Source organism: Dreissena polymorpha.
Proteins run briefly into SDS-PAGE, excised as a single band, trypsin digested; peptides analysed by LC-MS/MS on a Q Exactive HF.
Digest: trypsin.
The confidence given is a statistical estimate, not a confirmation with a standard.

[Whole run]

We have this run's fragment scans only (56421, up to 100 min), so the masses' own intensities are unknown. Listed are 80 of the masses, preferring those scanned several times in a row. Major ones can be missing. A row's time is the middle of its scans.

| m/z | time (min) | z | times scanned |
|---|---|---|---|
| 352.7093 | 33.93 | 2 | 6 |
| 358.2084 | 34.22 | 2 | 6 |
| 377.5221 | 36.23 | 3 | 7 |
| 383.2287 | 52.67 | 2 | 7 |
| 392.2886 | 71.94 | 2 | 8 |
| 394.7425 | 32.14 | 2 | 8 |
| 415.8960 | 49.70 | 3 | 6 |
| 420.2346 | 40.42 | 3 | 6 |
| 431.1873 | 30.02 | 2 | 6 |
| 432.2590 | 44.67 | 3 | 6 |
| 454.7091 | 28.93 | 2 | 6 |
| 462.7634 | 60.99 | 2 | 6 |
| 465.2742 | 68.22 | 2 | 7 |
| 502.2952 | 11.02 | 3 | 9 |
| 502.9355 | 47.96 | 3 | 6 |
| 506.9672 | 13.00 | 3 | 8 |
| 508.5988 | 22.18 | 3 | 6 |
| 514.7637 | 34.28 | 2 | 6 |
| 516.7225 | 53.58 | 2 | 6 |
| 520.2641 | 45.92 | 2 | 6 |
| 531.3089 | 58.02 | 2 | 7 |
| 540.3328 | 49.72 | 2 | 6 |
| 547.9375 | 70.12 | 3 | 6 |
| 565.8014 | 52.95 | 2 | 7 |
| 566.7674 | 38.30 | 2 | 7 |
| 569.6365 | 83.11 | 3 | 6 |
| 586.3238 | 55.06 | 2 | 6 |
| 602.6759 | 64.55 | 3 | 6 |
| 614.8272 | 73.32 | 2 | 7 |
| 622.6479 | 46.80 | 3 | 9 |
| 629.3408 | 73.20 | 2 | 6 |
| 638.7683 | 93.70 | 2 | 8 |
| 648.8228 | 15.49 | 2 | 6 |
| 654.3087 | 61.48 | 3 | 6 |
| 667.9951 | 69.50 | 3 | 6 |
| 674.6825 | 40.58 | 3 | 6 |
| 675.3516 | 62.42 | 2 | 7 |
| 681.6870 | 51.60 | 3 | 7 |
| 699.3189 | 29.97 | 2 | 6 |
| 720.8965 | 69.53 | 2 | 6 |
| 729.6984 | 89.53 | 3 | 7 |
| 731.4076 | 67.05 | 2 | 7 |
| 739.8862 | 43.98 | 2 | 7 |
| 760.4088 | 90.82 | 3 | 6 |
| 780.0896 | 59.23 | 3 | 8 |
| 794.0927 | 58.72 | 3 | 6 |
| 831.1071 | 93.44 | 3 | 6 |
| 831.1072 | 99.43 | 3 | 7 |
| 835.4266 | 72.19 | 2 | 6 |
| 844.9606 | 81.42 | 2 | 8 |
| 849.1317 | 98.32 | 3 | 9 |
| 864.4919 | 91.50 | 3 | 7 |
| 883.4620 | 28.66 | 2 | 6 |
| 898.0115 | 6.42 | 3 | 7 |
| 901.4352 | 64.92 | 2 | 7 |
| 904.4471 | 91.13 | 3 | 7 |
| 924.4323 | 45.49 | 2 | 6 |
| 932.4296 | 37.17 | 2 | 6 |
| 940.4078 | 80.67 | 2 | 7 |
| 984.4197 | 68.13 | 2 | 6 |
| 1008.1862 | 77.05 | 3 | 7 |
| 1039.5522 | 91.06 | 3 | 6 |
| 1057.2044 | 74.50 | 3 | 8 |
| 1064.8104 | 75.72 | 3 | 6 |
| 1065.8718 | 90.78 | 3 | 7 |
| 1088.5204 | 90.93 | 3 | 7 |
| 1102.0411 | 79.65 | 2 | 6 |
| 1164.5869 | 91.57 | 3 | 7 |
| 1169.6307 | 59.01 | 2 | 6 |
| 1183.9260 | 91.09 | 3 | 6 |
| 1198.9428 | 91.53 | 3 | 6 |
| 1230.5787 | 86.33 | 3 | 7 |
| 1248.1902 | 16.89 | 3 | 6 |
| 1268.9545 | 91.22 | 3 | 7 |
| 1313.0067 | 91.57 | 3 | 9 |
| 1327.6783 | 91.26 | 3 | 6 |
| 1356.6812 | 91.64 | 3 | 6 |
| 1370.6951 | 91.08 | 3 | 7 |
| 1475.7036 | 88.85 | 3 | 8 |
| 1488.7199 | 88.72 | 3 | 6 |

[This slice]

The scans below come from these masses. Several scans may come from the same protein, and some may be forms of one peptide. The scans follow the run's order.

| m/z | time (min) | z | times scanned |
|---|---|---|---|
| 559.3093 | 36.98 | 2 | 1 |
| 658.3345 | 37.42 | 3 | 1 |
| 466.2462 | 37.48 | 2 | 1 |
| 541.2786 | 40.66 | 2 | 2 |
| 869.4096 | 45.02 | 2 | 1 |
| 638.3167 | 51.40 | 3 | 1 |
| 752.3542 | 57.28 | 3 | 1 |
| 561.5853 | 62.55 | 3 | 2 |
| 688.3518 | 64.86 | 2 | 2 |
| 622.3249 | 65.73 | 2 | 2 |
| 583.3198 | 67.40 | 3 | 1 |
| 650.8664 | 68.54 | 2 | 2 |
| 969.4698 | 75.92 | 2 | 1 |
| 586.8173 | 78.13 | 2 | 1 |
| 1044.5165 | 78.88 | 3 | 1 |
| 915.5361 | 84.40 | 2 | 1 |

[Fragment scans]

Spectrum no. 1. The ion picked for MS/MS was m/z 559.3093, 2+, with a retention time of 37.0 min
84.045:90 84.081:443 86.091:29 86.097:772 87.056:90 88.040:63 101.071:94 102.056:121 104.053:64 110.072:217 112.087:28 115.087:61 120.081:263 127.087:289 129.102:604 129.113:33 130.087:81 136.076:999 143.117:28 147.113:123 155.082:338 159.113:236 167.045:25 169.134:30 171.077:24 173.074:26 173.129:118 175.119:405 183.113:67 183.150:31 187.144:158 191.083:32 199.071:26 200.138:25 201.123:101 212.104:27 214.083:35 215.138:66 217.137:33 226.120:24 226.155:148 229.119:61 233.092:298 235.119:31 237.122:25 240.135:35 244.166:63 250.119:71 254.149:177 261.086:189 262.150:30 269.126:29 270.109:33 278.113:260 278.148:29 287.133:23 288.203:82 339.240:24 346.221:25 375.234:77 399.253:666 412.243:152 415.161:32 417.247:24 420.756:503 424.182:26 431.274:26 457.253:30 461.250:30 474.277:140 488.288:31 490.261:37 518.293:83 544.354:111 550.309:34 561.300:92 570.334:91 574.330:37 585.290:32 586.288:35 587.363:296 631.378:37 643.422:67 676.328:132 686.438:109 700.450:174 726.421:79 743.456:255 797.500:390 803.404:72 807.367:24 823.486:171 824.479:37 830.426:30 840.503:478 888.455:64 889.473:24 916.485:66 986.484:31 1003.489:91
Identified fragments:
* 84.045 = imm(Q-NH3)
* 86.097 = imm(L/I)
* 87.056 = imm(N)
* 101.071 = imm(Q)
* 112.087 = imm(R-NH3)
* 129.113 = imm(R)
* 136.076 = imm(Y)
* 175.119 = y_1
* 250.119 = a_2
* 254.149 = PGV internal
* 261.086 = b_2-NH3
* 269.126 = NPG internal
* 278.113 = b_2
* 346.221 = y_2
* 412.243 = y_7-NH3²⁺
* 415.161 = b_4-NH3
* 420.756 = y_7²⁺
* 457.253 = y_3-NH3
* 474.277 = y_3
* 550.309 = p-H2O²⁺
* 570.334 = y_4-NH3
* 587.363 = y_4
* 686.438 = y_5
* 726.421 = y_6-NH3
* 743.456 = y_6
* 823.486 = y_7-NH3
* 840.503 = y_7
Putative IDs:
  YNPGVLQK(+43.01)R: 90%

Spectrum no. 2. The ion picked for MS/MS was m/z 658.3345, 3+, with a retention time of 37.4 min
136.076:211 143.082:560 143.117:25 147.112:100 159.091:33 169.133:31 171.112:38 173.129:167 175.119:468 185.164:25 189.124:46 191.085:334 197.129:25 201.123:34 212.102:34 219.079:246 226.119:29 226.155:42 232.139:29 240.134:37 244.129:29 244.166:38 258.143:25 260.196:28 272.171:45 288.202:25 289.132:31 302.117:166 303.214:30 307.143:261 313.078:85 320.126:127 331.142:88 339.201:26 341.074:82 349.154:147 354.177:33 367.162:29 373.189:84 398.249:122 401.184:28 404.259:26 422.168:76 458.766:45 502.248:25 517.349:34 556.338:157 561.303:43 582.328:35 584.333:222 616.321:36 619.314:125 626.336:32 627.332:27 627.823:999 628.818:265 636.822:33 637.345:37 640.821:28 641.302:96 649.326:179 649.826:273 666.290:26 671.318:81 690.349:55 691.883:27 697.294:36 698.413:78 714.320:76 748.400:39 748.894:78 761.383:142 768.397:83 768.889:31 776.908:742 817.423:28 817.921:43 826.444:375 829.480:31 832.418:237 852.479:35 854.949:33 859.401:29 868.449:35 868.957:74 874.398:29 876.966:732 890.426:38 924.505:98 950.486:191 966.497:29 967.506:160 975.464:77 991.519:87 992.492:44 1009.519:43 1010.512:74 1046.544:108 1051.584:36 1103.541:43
Identified fragments:
* 136.076 = imm(Y)
* 175.119 = y_1
* 191.085 = a_2
* 219.079 = b_2
* 240.134 = TVG-H2O internal
* 258.143 = TVG internal
* 302.117 = b_3-H2O
* 303.214 = y_2
* 320.126 = b_3
* 401.184 = b_4-H2O
* 404.259 = y_3
* 517.349 = y_4
* 748.400 = y_12²⁺
* 768.397 = y_13-NH3²⁺
* 776.908 = y_13²⁺
* 817.423 = y_14-H2O²⁺
* 817.921 = y_14-NH3²⁺
* 826.444 = y_14²⁺
* 868.449 = y_15-NH3²⁺
* 868.957 = y_15-NH3²⁺ isotope
* 876.966 = y_15²⁺
* 890.426 = b_16-NH3²⁺
* 1051.584 = y_8
Putative IDs:
  SMTVGNSSREEYLLTKR as its M+2 isotope: 90%

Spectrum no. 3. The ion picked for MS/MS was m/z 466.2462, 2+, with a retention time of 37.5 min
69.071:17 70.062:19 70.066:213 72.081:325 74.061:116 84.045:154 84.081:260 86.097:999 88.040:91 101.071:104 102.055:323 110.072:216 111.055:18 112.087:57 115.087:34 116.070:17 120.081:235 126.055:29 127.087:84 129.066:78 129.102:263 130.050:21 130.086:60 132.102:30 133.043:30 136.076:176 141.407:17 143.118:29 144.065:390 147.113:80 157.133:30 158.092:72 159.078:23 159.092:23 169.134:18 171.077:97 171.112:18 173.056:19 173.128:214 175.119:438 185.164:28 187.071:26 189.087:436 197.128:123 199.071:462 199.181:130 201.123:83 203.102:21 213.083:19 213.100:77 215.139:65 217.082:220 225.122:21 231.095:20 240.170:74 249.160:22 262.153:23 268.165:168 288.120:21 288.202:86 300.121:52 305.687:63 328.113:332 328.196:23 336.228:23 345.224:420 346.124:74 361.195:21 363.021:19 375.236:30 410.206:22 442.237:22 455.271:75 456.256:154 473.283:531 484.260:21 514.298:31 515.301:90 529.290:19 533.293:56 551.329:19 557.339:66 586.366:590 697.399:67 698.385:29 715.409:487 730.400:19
Identified fragments:
* 74.061 = imm(T)
* 84.045 = imm(E-H2O)
* 86.097 = imm(L/I)
* 88.040 = a_1
* 101.071 = imm(Q)
* 102.055 = imm(E)
* 112.087 = imm(R-NH3)
* 143.118 = GL-CO internal
* 158.092 = y_1-NH3
* 171.112 = GL internal
* 175.119 = y_1
* 189.087 = a_2
* 199.071 = b_2-H2O
* 217.082 = b_2
* 288.202 = y_2
* 328.113 = b_3-H2O
* 328.196 = y_3-NH3
* 345.224 = y_3
* 346.124 = b_3
* 455.271 = y_4-H2O
* 456.256 = y_4-NH3
* 473.283 = y_4
* 586.366 = y_5
* 697.399 = y_6-H2O
* 698.385 = y_6-NH3
* 715.409 = y_6
Putative IDs:
  DTEIQGLR: 99%

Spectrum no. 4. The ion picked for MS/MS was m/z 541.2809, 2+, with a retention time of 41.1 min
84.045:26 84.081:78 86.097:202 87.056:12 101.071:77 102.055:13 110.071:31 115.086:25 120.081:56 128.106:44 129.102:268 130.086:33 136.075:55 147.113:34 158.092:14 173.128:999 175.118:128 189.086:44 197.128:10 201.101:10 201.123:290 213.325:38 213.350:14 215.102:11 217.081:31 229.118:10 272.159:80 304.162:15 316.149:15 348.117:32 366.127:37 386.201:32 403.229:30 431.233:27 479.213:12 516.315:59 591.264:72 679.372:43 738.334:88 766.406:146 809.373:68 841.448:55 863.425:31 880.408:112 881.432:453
Identified fragments:
* 84.045 = imm(E-H2O)
* 86.097 = imm(L/I)
* 102.055 = imm(E)
* 136.075 = imm(Y)
* 158.092 = y_1-NH3
* 173.128 = a_2
* 175.118 = y_1
* 201.123 = b_2
* 215.102 = VD internal
* 229.118 = VE internal
* 304.162 = y_2
* 316.149 = b_3
* 348.117 = DSY-H2O internal
* 366.127 = DSY internal
* 386.201 = y_3-NH3
* 403.229 = y_3
* 479.213 = DSYI internal
* 516.315 = y_4
* 679.372 = y_5
* 766.406 = y_6
* 863.425 = y_7-H2O
* 881.432 = y_7
Putative IDs:
  TVDSYIVER: 99%

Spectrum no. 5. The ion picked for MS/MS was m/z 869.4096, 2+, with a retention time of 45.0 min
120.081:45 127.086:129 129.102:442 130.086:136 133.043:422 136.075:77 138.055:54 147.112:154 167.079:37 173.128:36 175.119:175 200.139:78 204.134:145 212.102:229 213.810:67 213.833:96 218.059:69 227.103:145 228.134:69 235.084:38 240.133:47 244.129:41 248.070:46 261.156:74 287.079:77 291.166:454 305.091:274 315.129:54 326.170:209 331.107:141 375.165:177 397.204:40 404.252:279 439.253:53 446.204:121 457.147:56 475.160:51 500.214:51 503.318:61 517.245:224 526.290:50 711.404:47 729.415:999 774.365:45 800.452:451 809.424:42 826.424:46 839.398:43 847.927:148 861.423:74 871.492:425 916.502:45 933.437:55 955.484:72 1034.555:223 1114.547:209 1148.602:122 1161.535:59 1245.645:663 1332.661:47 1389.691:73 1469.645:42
Identified fragments:
* 129.102 = y_1-H2O
* 130.086 = y_1-NH3
* 133.043 = imm(C(cam))
* 136.075 = imm(Y)
* 147.112 = y_1
* 204.134 = y_2
* 212.102 = PN internal
* 218.059 = C(+57.02)G internal
* 227.103 = PE internal
* 240.133 = AAP internal
* 248.070 = SC(+57.02) internal
* 287.079 = SC(+57.02)G-H2O internal
* 291.166 = y_3
* 305.091 = SC(+57.02)G internal
* 326.170 = PEV internal
* 331.107 = b_3-H2O
* 375.165 = PNY internal
* 404.252 = y_4
* 439.253 = PEVI internal
* 446.204 = PNYA internal
* 475.160 = b_5-H2O
* 503.318 = y_5
* 526.290 = PEVIS internal
* 711.404 = y_7-H2O
* 729.415 = y_7
* 800.452 = y_8
* 871.492 = y_9
* 1034.555 = y_10
* 1148.602 = y_11
* 1245.645 = y_12
* 1332.661 = y_13
* 1389.691 = y_14
Putative IDs:
  TSC(+57.02)GSPNYAAPEVISGK: 99%

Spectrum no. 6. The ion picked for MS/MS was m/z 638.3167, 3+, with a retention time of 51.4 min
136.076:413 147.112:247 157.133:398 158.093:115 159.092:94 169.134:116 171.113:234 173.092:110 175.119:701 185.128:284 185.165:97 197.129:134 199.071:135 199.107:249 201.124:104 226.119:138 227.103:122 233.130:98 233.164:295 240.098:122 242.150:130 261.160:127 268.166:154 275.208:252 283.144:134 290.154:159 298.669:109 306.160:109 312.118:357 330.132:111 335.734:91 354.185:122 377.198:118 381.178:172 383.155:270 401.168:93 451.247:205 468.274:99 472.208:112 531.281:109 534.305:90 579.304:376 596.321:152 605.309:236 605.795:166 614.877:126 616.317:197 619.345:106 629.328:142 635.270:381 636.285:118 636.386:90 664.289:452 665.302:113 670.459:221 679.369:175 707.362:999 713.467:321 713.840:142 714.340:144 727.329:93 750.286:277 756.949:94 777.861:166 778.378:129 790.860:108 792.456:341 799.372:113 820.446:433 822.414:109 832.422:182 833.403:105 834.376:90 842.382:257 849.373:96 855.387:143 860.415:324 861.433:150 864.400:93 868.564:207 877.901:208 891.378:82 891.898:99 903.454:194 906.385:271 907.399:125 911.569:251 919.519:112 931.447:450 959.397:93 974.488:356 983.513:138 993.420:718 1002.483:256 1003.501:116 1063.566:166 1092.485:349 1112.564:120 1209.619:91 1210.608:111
Identified fragments:
* 136.076 = imm(Y)
* 158.093 = y_1-NH3
* 175.119 = y_1
* 290.154 = b_4²⁺
* 354.185 = b_5²⁺
* 451.247 = b_3
* 472.208 = y_3
* 579.304 = b_4
* 635.270 = y_4
* 679.369 = a_5
* 707.362 = b_5
* 792.456 = a_6
* 820.446 = b_6
* 849.373 = y_6
* 860.415 = b_14-H2O²⁺
* 906.385 = y_7
* 919.519 = b_7
* 993.420 = y_8
* 1063.566 = b_9
* 1092.485 = y_9
Putative IDs:
  RFFQQIVSGVDYC(+57.02)HR as its M+1 isotope: 99%

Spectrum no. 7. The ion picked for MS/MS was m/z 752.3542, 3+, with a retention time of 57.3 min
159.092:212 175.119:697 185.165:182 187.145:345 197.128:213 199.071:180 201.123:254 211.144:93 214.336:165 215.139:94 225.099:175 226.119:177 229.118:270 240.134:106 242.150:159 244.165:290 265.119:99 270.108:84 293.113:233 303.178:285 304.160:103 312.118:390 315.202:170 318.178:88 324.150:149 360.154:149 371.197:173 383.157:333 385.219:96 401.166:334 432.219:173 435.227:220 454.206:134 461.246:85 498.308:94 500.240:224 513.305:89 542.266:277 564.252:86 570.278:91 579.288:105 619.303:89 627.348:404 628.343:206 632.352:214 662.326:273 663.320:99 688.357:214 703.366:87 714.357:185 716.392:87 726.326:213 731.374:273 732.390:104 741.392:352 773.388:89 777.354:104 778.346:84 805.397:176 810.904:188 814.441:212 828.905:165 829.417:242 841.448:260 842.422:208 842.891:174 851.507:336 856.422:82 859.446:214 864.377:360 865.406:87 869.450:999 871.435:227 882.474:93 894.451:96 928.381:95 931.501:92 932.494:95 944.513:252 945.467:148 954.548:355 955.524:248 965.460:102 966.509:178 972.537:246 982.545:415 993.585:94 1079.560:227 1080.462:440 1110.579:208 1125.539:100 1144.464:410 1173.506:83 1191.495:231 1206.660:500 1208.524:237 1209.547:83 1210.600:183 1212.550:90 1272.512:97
Identified fragments:
* 175.119 = y_1
* 303.178 = y_2
* 371.197 = b_6²⁺
* 385.219 = b_3
* 432.219 = y_3
* 435.227 = b_7²⁺
* 498.308 = b_4
* 579.288 = y_4
* 627.348 = b_5
* 662.326 = y_5-CH4SO
* 726.326 = y_5
* 741.392 = b_6
* 777.354 = y_6-CH4SO
* 841.448 = a_7
* 869.450 = b_7
* 928.381 = y_7
* 982.545 = b_8
* 1080.462 = y_9-CH4SO
* 1110.579 = b_9
* 1144.464 = y_9
* 1208.524 = y_10-CH4SO
* 1272.512 = y_10
Putative IDs:
  IRDLENQLQSESDM(+15.99)FEQR as its M+1 isotope: 99%

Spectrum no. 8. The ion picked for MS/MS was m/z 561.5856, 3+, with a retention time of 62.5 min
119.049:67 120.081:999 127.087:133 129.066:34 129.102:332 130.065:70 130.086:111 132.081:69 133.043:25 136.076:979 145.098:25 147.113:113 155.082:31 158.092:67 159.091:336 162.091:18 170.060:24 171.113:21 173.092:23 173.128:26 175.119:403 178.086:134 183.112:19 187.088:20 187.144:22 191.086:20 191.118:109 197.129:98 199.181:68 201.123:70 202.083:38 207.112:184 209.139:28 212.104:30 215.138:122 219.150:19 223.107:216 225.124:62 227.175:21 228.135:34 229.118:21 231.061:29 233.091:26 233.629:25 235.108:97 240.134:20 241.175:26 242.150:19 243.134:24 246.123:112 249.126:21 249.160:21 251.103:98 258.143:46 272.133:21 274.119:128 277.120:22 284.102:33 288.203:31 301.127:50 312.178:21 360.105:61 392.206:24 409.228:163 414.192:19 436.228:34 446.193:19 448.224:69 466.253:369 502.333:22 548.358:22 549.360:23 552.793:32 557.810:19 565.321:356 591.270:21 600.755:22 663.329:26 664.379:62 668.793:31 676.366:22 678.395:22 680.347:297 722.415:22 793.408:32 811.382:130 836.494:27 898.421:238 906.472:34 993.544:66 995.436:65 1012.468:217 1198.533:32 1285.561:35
Identified fragments:
* 120.081 = imm(F)
* 127.087 = GP-CO internal
* 136.076 = imm(Y)
* 155.082 = GP internal
* 158.092 = y_1-NH3
* 159.091 = imm(W)
* 175.119 = y_1
* 202.083 = NS internal
* 207.112 = SF-CO internal
* 223.107 = a_2
* 233.091 = b_2-H2O
* 233.629 = y_4²⁺
* 235.108 = SF internal
* 246.123 = SW-CO internal
* 251.103 = b_2
* 274.119 = SW internal
* 301.127 = WN internal
* 312.178 = y_2
* 392.206 = y_3-NH3
* 409.228 = y_3
* 466.253 = y_4
* 565.321 = y_5
* 591.270 = y_10-NH3²⁺
* 663.329 = y_6-NH3
* 680.347 = y_6
* 811.382 = y_7
* 898.421 = y_8
* 995.436 = y_9-NH3
* 1012.468 = y_9
* 1198.533 = y_10
* 1285.561 = y_11
Putative IDs:
  YSFSWNSMDVGPHR: 99%

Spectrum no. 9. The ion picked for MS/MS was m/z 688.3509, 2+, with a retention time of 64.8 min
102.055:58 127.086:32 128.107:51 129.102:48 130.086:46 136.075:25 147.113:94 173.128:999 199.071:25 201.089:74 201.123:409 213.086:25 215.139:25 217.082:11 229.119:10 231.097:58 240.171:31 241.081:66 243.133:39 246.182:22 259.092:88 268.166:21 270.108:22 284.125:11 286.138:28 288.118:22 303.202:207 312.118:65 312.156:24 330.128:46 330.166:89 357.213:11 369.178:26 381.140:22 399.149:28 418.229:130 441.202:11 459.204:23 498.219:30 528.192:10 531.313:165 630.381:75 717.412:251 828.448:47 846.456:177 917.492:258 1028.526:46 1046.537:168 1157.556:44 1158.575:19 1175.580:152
Identified fragments:
* 102.055 = imm(E)
* 129.102 = y_1-H2O
* 130.086 = y_1-NH3
* 147.113 = y_1
* 173.128 = a_2
* 199.071 = ES-H2O internal
* 201.123 = b_2
* 215.139 = LE-CO internal
* 217.082 = ES internal
* 229.119 = LD internal
* 231.097 = EE-CO internal
* 241.081 = EE-H2O internal
* 243.133 = LE internal
* 246.182 = y_2
* 259.092 = EE internal
* 270.108 = AES-H2O internal
* 286.138 = LDG internal
* 288.118 = AES internal
* 303.202 = y_3
* 312.118 = EEA-H2O internal
* 312.156 = b_3-H2O
* 330.128 = EEA internal
* 330.166 = b_3
* 418.229 = y_4
* 441.202 = b_4-H2O
* 459.204 = b_4
* 531.313 = y_5
* 630.381 = y_6
* 717.412 = y_7
* 828.448 = y_8-H2O
* 846.456 = y_8
* 917.492 = y_9
* 1028.526 = y_10-H2O
* 1046.537 = y_10
* 1175.580 = y_11
Putative IDs:
  SLEEAESVLDGVK: 99%

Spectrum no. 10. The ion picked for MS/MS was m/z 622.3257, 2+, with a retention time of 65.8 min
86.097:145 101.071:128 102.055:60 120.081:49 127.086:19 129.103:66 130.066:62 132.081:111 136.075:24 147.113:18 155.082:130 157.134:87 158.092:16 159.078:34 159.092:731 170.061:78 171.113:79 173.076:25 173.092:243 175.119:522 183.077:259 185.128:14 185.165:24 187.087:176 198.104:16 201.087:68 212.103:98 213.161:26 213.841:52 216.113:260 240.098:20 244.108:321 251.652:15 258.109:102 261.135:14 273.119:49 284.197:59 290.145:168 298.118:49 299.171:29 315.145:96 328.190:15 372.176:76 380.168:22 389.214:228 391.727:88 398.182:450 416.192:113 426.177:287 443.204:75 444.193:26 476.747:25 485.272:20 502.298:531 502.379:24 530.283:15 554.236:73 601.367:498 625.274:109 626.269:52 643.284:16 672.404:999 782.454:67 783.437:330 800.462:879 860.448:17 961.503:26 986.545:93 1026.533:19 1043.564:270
Identified fragments:
* 86.097 = imm(L/I)
* 101.071 = imm(Q)
* 102.055 = a_1
* 158.092 = y_1-NH3
* 159.092 = imm(W)
* 171.113 = AV internal
* 173.092 = a_2
* 175.119 = y_1
* 183.077 = b_2-H2O
* 185.165 = VL-CO internal
* 201.087 = b_2
* 213.161 = VL internal
* 216.113 = GW-CO internal
* 240.098 = b_3-H2O
* 244.108 = GW internal
* 258.109 = b_3
* 273.119 = y_2-NH3
* 284.197 = AVL internal
* 290.145 = y_2
* 299.171 = QAV internal
* 315.145 = WQ internal
* 328.190 = y_6-NH3²⁺
* 389.214 = y_3
* 391.727 = y_7-H2O²⁺
* 426.177 = b_4-H2O
* 443.204 = AGWQ internal
* 485.272 = y_4-NH3
* 502.298 = y_4
* 554.236 = b_5-H2O
* 601.367 = y_5
* 625.274 = b_6-H2O
* 643.284 = b_6
* 672.404 = y_6
* 782.454 = y_7-H2O
* 783.437 = y_7-NH3
* 800.462 = y_7
* 986.545 = y_8
* 1026.533 = y_9-NH3
* 1043.564 = y_9
Putative IDs:
  EAGWQAVLVDR: 99%

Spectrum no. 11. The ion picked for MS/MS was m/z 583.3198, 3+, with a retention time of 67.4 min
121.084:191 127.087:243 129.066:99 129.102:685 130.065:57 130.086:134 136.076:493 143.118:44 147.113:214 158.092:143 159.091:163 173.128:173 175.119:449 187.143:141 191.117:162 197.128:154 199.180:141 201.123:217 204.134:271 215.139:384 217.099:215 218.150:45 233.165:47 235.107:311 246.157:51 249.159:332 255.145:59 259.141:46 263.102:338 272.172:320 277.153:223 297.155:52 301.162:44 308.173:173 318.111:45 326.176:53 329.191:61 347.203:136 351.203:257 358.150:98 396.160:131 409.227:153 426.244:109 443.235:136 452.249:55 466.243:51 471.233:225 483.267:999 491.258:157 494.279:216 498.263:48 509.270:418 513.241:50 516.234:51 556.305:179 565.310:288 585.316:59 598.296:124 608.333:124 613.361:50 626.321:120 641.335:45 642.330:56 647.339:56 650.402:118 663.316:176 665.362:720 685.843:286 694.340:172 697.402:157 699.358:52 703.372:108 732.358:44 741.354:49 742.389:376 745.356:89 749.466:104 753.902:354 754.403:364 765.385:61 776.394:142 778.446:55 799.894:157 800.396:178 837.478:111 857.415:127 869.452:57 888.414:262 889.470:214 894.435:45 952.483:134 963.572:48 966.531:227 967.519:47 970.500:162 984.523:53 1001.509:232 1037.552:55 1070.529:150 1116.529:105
Identified fragments:
* 129.102 = y_1-H2O
* 130.086 = y_1-NH3
* 136.076 = imm(Y)
* 143.118 = a_2
* 147.113 = y_1
* 204.134 = y_2
* 308.173 = b_3
* 351.203 = y_3
* 358.150 = GHY internal
* 452.249 = y_4
* 471.233 = b_4
* 491.258 = y_5-H2O
* 509.270 = y_5
* 665.362 = y_7
* 697.402 = b_6
* 778.446 = y_8
* 869.452 = b_8
* 952.483 = b_9-H2O
* 970.500 = b_9
Putative IDs:
  IGHYIIGDTLGVGTFGK: 99%

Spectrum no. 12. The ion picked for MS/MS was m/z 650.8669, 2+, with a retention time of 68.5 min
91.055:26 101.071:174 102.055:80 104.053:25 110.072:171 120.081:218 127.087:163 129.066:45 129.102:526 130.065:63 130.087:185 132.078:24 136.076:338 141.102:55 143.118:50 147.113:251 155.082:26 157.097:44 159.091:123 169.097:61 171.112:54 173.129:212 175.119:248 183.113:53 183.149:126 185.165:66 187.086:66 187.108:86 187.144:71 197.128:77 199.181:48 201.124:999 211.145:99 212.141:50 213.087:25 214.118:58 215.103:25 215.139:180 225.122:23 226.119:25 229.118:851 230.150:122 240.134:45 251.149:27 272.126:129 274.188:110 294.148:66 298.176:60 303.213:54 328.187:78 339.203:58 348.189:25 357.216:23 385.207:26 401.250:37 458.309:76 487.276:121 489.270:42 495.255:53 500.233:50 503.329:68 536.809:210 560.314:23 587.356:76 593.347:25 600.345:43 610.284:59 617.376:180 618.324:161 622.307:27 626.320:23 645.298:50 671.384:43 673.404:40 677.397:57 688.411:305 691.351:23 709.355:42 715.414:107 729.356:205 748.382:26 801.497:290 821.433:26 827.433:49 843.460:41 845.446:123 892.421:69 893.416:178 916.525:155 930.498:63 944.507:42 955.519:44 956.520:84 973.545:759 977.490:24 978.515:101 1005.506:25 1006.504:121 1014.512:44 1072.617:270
Identified fragments:
* 129.102 = y_1-H2O
* 130.087 = y_1-NH3
* 147.113 = y_1
* 157.097 = VG internal
* 201.124 = a_2
* 229.118 = b_2
* 272.126 = VGD internal
* 303.213 = y_2
* 328.187 = b_3
* 357.216 = a_4
* 385.207 = b_4
* 401.250 = y_7²⁺
* 487.276 = y_9²⁺
* 500.233 = b_5
* 503.329 = y_4
* 536.809 = y_10²⁺
* 593.347 = y_11²⁺
* 600.345 = y_5-NH3
* 617.376 = y_5
* 671.384 = y_6-NH3
* 688.411 = y_6
* 801.497 = y_7
* 916.525 = y_8
* 955.519 = y_9-H2O
* 956.520 = y_9-NH3
* 973.545 = y_9
* 1072.617 = y_10
Putative IDs:
  DLVGDLANSIRK: 99%

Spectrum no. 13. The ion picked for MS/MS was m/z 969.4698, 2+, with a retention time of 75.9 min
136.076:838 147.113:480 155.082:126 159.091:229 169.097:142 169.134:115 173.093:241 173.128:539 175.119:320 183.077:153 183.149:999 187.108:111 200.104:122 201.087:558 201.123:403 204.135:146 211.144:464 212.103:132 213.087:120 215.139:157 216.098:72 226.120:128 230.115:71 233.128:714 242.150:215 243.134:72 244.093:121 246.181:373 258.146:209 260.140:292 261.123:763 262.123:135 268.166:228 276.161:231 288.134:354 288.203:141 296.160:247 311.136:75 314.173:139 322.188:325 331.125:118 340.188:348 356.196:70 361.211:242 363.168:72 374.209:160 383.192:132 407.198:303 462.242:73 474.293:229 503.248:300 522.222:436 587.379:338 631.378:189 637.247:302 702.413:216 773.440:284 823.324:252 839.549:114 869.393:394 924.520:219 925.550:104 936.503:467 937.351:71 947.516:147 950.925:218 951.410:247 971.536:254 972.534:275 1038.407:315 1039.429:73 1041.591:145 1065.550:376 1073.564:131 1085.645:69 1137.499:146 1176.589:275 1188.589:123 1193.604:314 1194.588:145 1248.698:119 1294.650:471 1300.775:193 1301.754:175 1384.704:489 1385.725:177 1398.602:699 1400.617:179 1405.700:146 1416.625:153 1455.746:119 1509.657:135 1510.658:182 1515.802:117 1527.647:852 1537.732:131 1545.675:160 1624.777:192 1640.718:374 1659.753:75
Identified fragments:
* 136.076 = imm(Y)
* 147.113 = y_1
* 173.093 = a_2
* 183.077 = b_2-H2O
* 201.087 = b_2
* 246.181 = y_2
* 296.160 = b_3-H2O
* 314.173 = b_3
* 331.125 = SDQ internal
* 361.211 = y_3
* 383.192 = b_4-H2O
* 474.293 = y_4
* 522.222 = TQEY internal
* 587.379 = y_5
* 702.413 = y_6
* 773.440 = y_7
* 936.503 = y_8
* 1065.550 = y_9
* 1176.589 = y_10-NH3
* 1193.604 = y_10
* 1294.650 = y_11
* 1405.700 = y_12-NH3
* 1537.732 = y_13
* 1624.777 = y_14
Putative IDs:
  EALSDQTQEYADLLDVK: 99%
Looks chimeric with: QLLQAPVDDAQEILQTR (2+, m/z 969.52): y_1 175.119, b_2 242.150, y_9 1073.564, y_10 1188.589, y_12 1384.704, y_13 1455.746

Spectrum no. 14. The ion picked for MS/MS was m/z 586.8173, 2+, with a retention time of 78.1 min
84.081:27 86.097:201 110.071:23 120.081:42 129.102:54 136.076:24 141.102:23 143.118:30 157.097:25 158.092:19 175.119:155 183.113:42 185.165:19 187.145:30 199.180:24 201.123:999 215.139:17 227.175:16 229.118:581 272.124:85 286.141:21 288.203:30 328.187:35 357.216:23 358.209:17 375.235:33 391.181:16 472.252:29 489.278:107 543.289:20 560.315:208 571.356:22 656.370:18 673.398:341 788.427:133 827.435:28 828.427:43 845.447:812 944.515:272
Compared with scan 12, the neutral mass is about 128.10 Da lighter. The peaks in common include that scan's b_2 and b_3. Moved by the same mass: that scan's y_2 to 175.119 (y_1 here), y_4 to 375.235 (y_3 here), y_5 to 489.278 (y_4 here), y_6 to 560.315 (y_5 here), y_7 to 673.398 (y_6 here).
Identified fragments:
* 86.097 = imm(L/I)
* 129.102 = VG-CO internal
* 157.097 = VG internal
* 158.092 = y_1-NH3
* 175.119 = y_1
* 201.123 = a_2
* 229.118 = b_2
* 272.124 = VGD internal
* 286.141 = GDL internal
* 288.203 = y_2
* 328.187 = b_3
* 358.209 = y_3-NH3
* 375.235 = y_3
* 472.252 = y_4-NH3
* 489.278 = y_4
* 543.289 = y_5-NH3
* 560.315 = y_5
* 656.370 = y_6-NH3
* 673.398 = y_6
* 788.427 = y_7
* 827.435 = y_8-H2O
* 828.427 = y_8-NH3
* 845.447 = y_8
* 944.515 = y_9
Putative IDs:
  DLVGDLANSIR: 99%

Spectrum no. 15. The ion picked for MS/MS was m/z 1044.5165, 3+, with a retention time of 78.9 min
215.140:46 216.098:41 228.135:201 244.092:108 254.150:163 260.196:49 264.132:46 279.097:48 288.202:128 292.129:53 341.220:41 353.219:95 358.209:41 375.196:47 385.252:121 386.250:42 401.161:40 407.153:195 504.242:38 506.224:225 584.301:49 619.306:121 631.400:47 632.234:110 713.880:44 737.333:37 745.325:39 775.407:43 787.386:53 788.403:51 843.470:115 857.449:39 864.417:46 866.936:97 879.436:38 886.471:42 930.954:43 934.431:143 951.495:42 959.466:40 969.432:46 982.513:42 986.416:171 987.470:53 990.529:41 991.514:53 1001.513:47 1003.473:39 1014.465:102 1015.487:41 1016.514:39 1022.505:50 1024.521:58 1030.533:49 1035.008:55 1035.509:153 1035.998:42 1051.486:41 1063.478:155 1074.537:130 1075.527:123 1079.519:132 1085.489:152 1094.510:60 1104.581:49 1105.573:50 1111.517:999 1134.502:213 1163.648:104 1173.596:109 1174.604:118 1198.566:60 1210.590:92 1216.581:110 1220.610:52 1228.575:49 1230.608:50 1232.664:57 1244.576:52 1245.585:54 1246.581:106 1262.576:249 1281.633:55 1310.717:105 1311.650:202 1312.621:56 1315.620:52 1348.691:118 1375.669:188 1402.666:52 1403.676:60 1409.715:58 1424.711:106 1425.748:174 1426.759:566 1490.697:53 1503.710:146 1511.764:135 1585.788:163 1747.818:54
Identified fragments:
* 279.097 = b_2
* 358.209 = y_3
* 407.153 = b_3
* 506.224 = b_4
* 619.306 = b_5
* 713.880 = y_14²⁺
* 787.386 = y_7
* 886.471 = y_8
* 1074.537 = y_10
* 1105.573 = y_22²⁺
* 1173.596 = y_11
* 1174.604 = y_11 isotope
* 1409.715 = y_14-NH3
* 1426.759 = y_14
Putative IDs:
  DYQVLPGM(+15.99)SENPSVAVPGVVSTVVQDSPNK as its M+2 isotope: 40%
  DYQVLPGM(+15.99)SEN(+0.98)PSVAVPGVVSTVVQDSPNK as its M+1 isotope: 40%
  DYQVLP(+15.99)GMSENPSVAVPGVVSTVVQDSPNK as its M+2 isotope: 10%

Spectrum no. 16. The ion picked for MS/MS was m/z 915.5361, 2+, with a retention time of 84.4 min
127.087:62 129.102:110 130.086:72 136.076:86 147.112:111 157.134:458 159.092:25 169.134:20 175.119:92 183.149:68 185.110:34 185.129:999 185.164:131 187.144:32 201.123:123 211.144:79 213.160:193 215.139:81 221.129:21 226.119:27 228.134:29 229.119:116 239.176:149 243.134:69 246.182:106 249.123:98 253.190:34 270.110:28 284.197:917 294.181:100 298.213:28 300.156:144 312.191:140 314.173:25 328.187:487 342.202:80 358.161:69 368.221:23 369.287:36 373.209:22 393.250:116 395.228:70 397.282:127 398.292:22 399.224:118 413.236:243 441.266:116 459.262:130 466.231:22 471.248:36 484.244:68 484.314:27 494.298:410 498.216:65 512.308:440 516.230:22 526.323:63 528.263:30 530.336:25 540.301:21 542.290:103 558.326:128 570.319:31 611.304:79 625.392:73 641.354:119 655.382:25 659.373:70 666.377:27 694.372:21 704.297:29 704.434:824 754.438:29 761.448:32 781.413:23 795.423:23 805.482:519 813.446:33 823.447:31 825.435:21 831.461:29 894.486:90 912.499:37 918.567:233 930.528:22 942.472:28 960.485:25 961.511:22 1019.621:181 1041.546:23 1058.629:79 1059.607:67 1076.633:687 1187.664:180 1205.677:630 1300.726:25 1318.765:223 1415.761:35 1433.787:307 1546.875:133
Identified fragments:
* 129.102 = y_1-H2O
* 130.086 = y_1-NH3
* 147.112 = y_1
* 157.134 = a_2
* 183.149 = PI-CO internal
* 185.129 = b_2
* 185.164 = IV-CO internal
* 187.144 = TI-CO internal
* 201.123 = LD-CO internal
* 211.144 = PI internal
* 213.160 = IV internal
* 215.139 = TI internal
* 221.129 = TF-CO internal
* 229.119 = LD internal
* 243.134 = IE internal
* 246.182 = y_2
* 249.123 = TF internal
* 284.197 = b_3
* 294.181 = ITP-H2O internal
* 300.156 = IEG internal
* 312.191 = ITP internal
* 328.187 = VLD internal
* 342.202 = LDI internal
* 358.161 = DIE internal
* 369.287 = a_4
* 373.209 = GTIT internal
* 393.250 = y_3
* 397.282 = b_4
* 459.262 = PITF internal
* 471.248 = LDIE internal
* 484.314 = a_5
* 494.298 = y_4
* 512.308 = b_5
* 558.326 = PITFV internal
* 625.392 = b_6
* 704.434 = y_6
* 754.438 = b_7
* 805.482 = y_7
* 894.486 = b_9-H2O
* 912.499 = b_9
* 918.567 = y_8
* 1019.621 = y_9
* 1058.629 = y_10-H2O
* 1059.607 = y_10-NH3
* 1076.633 = y_10
* 1187.664 = y_11-H2O
* 1205.677 = y_11
* 1318.765 = y_12
* 1433.787 = y_13
* 1546.875 = y_14
Putative IDs:
  AIVLDIEGTITPITFVK: 99%

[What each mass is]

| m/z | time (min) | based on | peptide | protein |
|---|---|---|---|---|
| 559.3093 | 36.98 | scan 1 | YNPGVLQK(+43.01)R | alpha-L-fucosidase (A0A9D4MPY1) |
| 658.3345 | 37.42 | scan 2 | SMTVGNSSREEYLLTKR as its M+2 isotope | IF rod domain-containing protein (A0A9D4QLA8) |
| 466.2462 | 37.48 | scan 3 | DTEIQGLR | IF rod domain-containing protein (A0A9D4QLA8) |
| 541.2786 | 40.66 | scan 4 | TVDSYIVER | Uncharacterized protein (A0A9D4LUD5) |
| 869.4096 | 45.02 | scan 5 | TSC(+57.02)GSPNYAAPEVISGK | non-specific serine/threonine protein kinase (A0A9D4LZ37) |
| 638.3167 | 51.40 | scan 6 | RFFQQIVSGVDYC(+57.02)HR as its M+1 isotope | non-specific serine/threonine protein kinase (A0A9D4LZ37) |
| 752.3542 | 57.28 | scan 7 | IRDLENQLQSESDM(+15.99)FEQR as its M+1 isotope | IF rod domain-containing protein (A0A9D4QLA8) |
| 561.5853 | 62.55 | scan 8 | YSFSWNSMDVGPHR | alpha-L-fucosidase (A0A9D4MPY1) |
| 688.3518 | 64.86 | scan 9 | SLEEAESVLDGVK | Enolase-phosphatase E1 (A0A9D4QWB2) |
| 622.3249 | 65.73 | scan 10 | EAGWQAVLVDR | Enolase-phosphatase E1 (A0A9D4QWB2) |
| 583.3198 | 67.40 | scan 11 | IGHYIIGDTLGVGTFGK | non-specific serine/threonine protein kinase (A0A9D4LZ37) |
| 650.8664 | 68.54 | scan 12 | DLVGDLANSIRK | alpha-L-fucosidase (A0A9D4MPY1) |
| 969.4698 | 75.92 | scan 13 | EALSDQTQEYADLLDVK | IF rod domain-containing protein (A0A9D4QLA8) |
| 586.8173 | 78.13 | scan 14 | DLVGDLANSIR | alpha-L-fucosidase (A0A9D4MPY1) |
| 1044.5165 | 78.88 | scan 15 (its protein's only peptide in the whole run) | DYQVLPGM(+15.99)SENPSVAVPGVVSTVVQDSPNK as its M+2 isotope (modification uncertain) | Splicing factor U2AF subunit (A0A9D4RC58) (rests on one peptide) |
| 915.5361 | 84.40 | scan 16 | AIVLDIEGTITPITFVK | Enolase-phosphatase E1 (A0A9D4QWB2) |

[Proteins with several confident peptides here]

- Scans 1, 8, 12 and 14: 4 peptides of alpha-L-fucosidase (DPMN_005268, A0A9D4MPY1). These scans cover residues 121-146 and 256-264 of its 302 residues.
- Scans 2, 3, 7 and 13: 4 peptides of IF rod domain-containing protein (DPMN_107716, A0A9D4QLA8). These scans cover residues 298-314, 337-354 and 359-383 of its 402 residues.
- Scans 5, 6 and 11: 3 peptides of non-specific serine/threonine protein kinase (DPMN_030480, A0A9D4LZ37). These scans cover residues 11-27, 116-130 and 170-186 of its 353 residues.
- Scans 9, 10 and 16: 3 peptides of Enolase-phosphatase E1 (DPMN_088339, A0A9D4QWB2). These scans cover residues 9-38 and 237-247 of its 338 residues.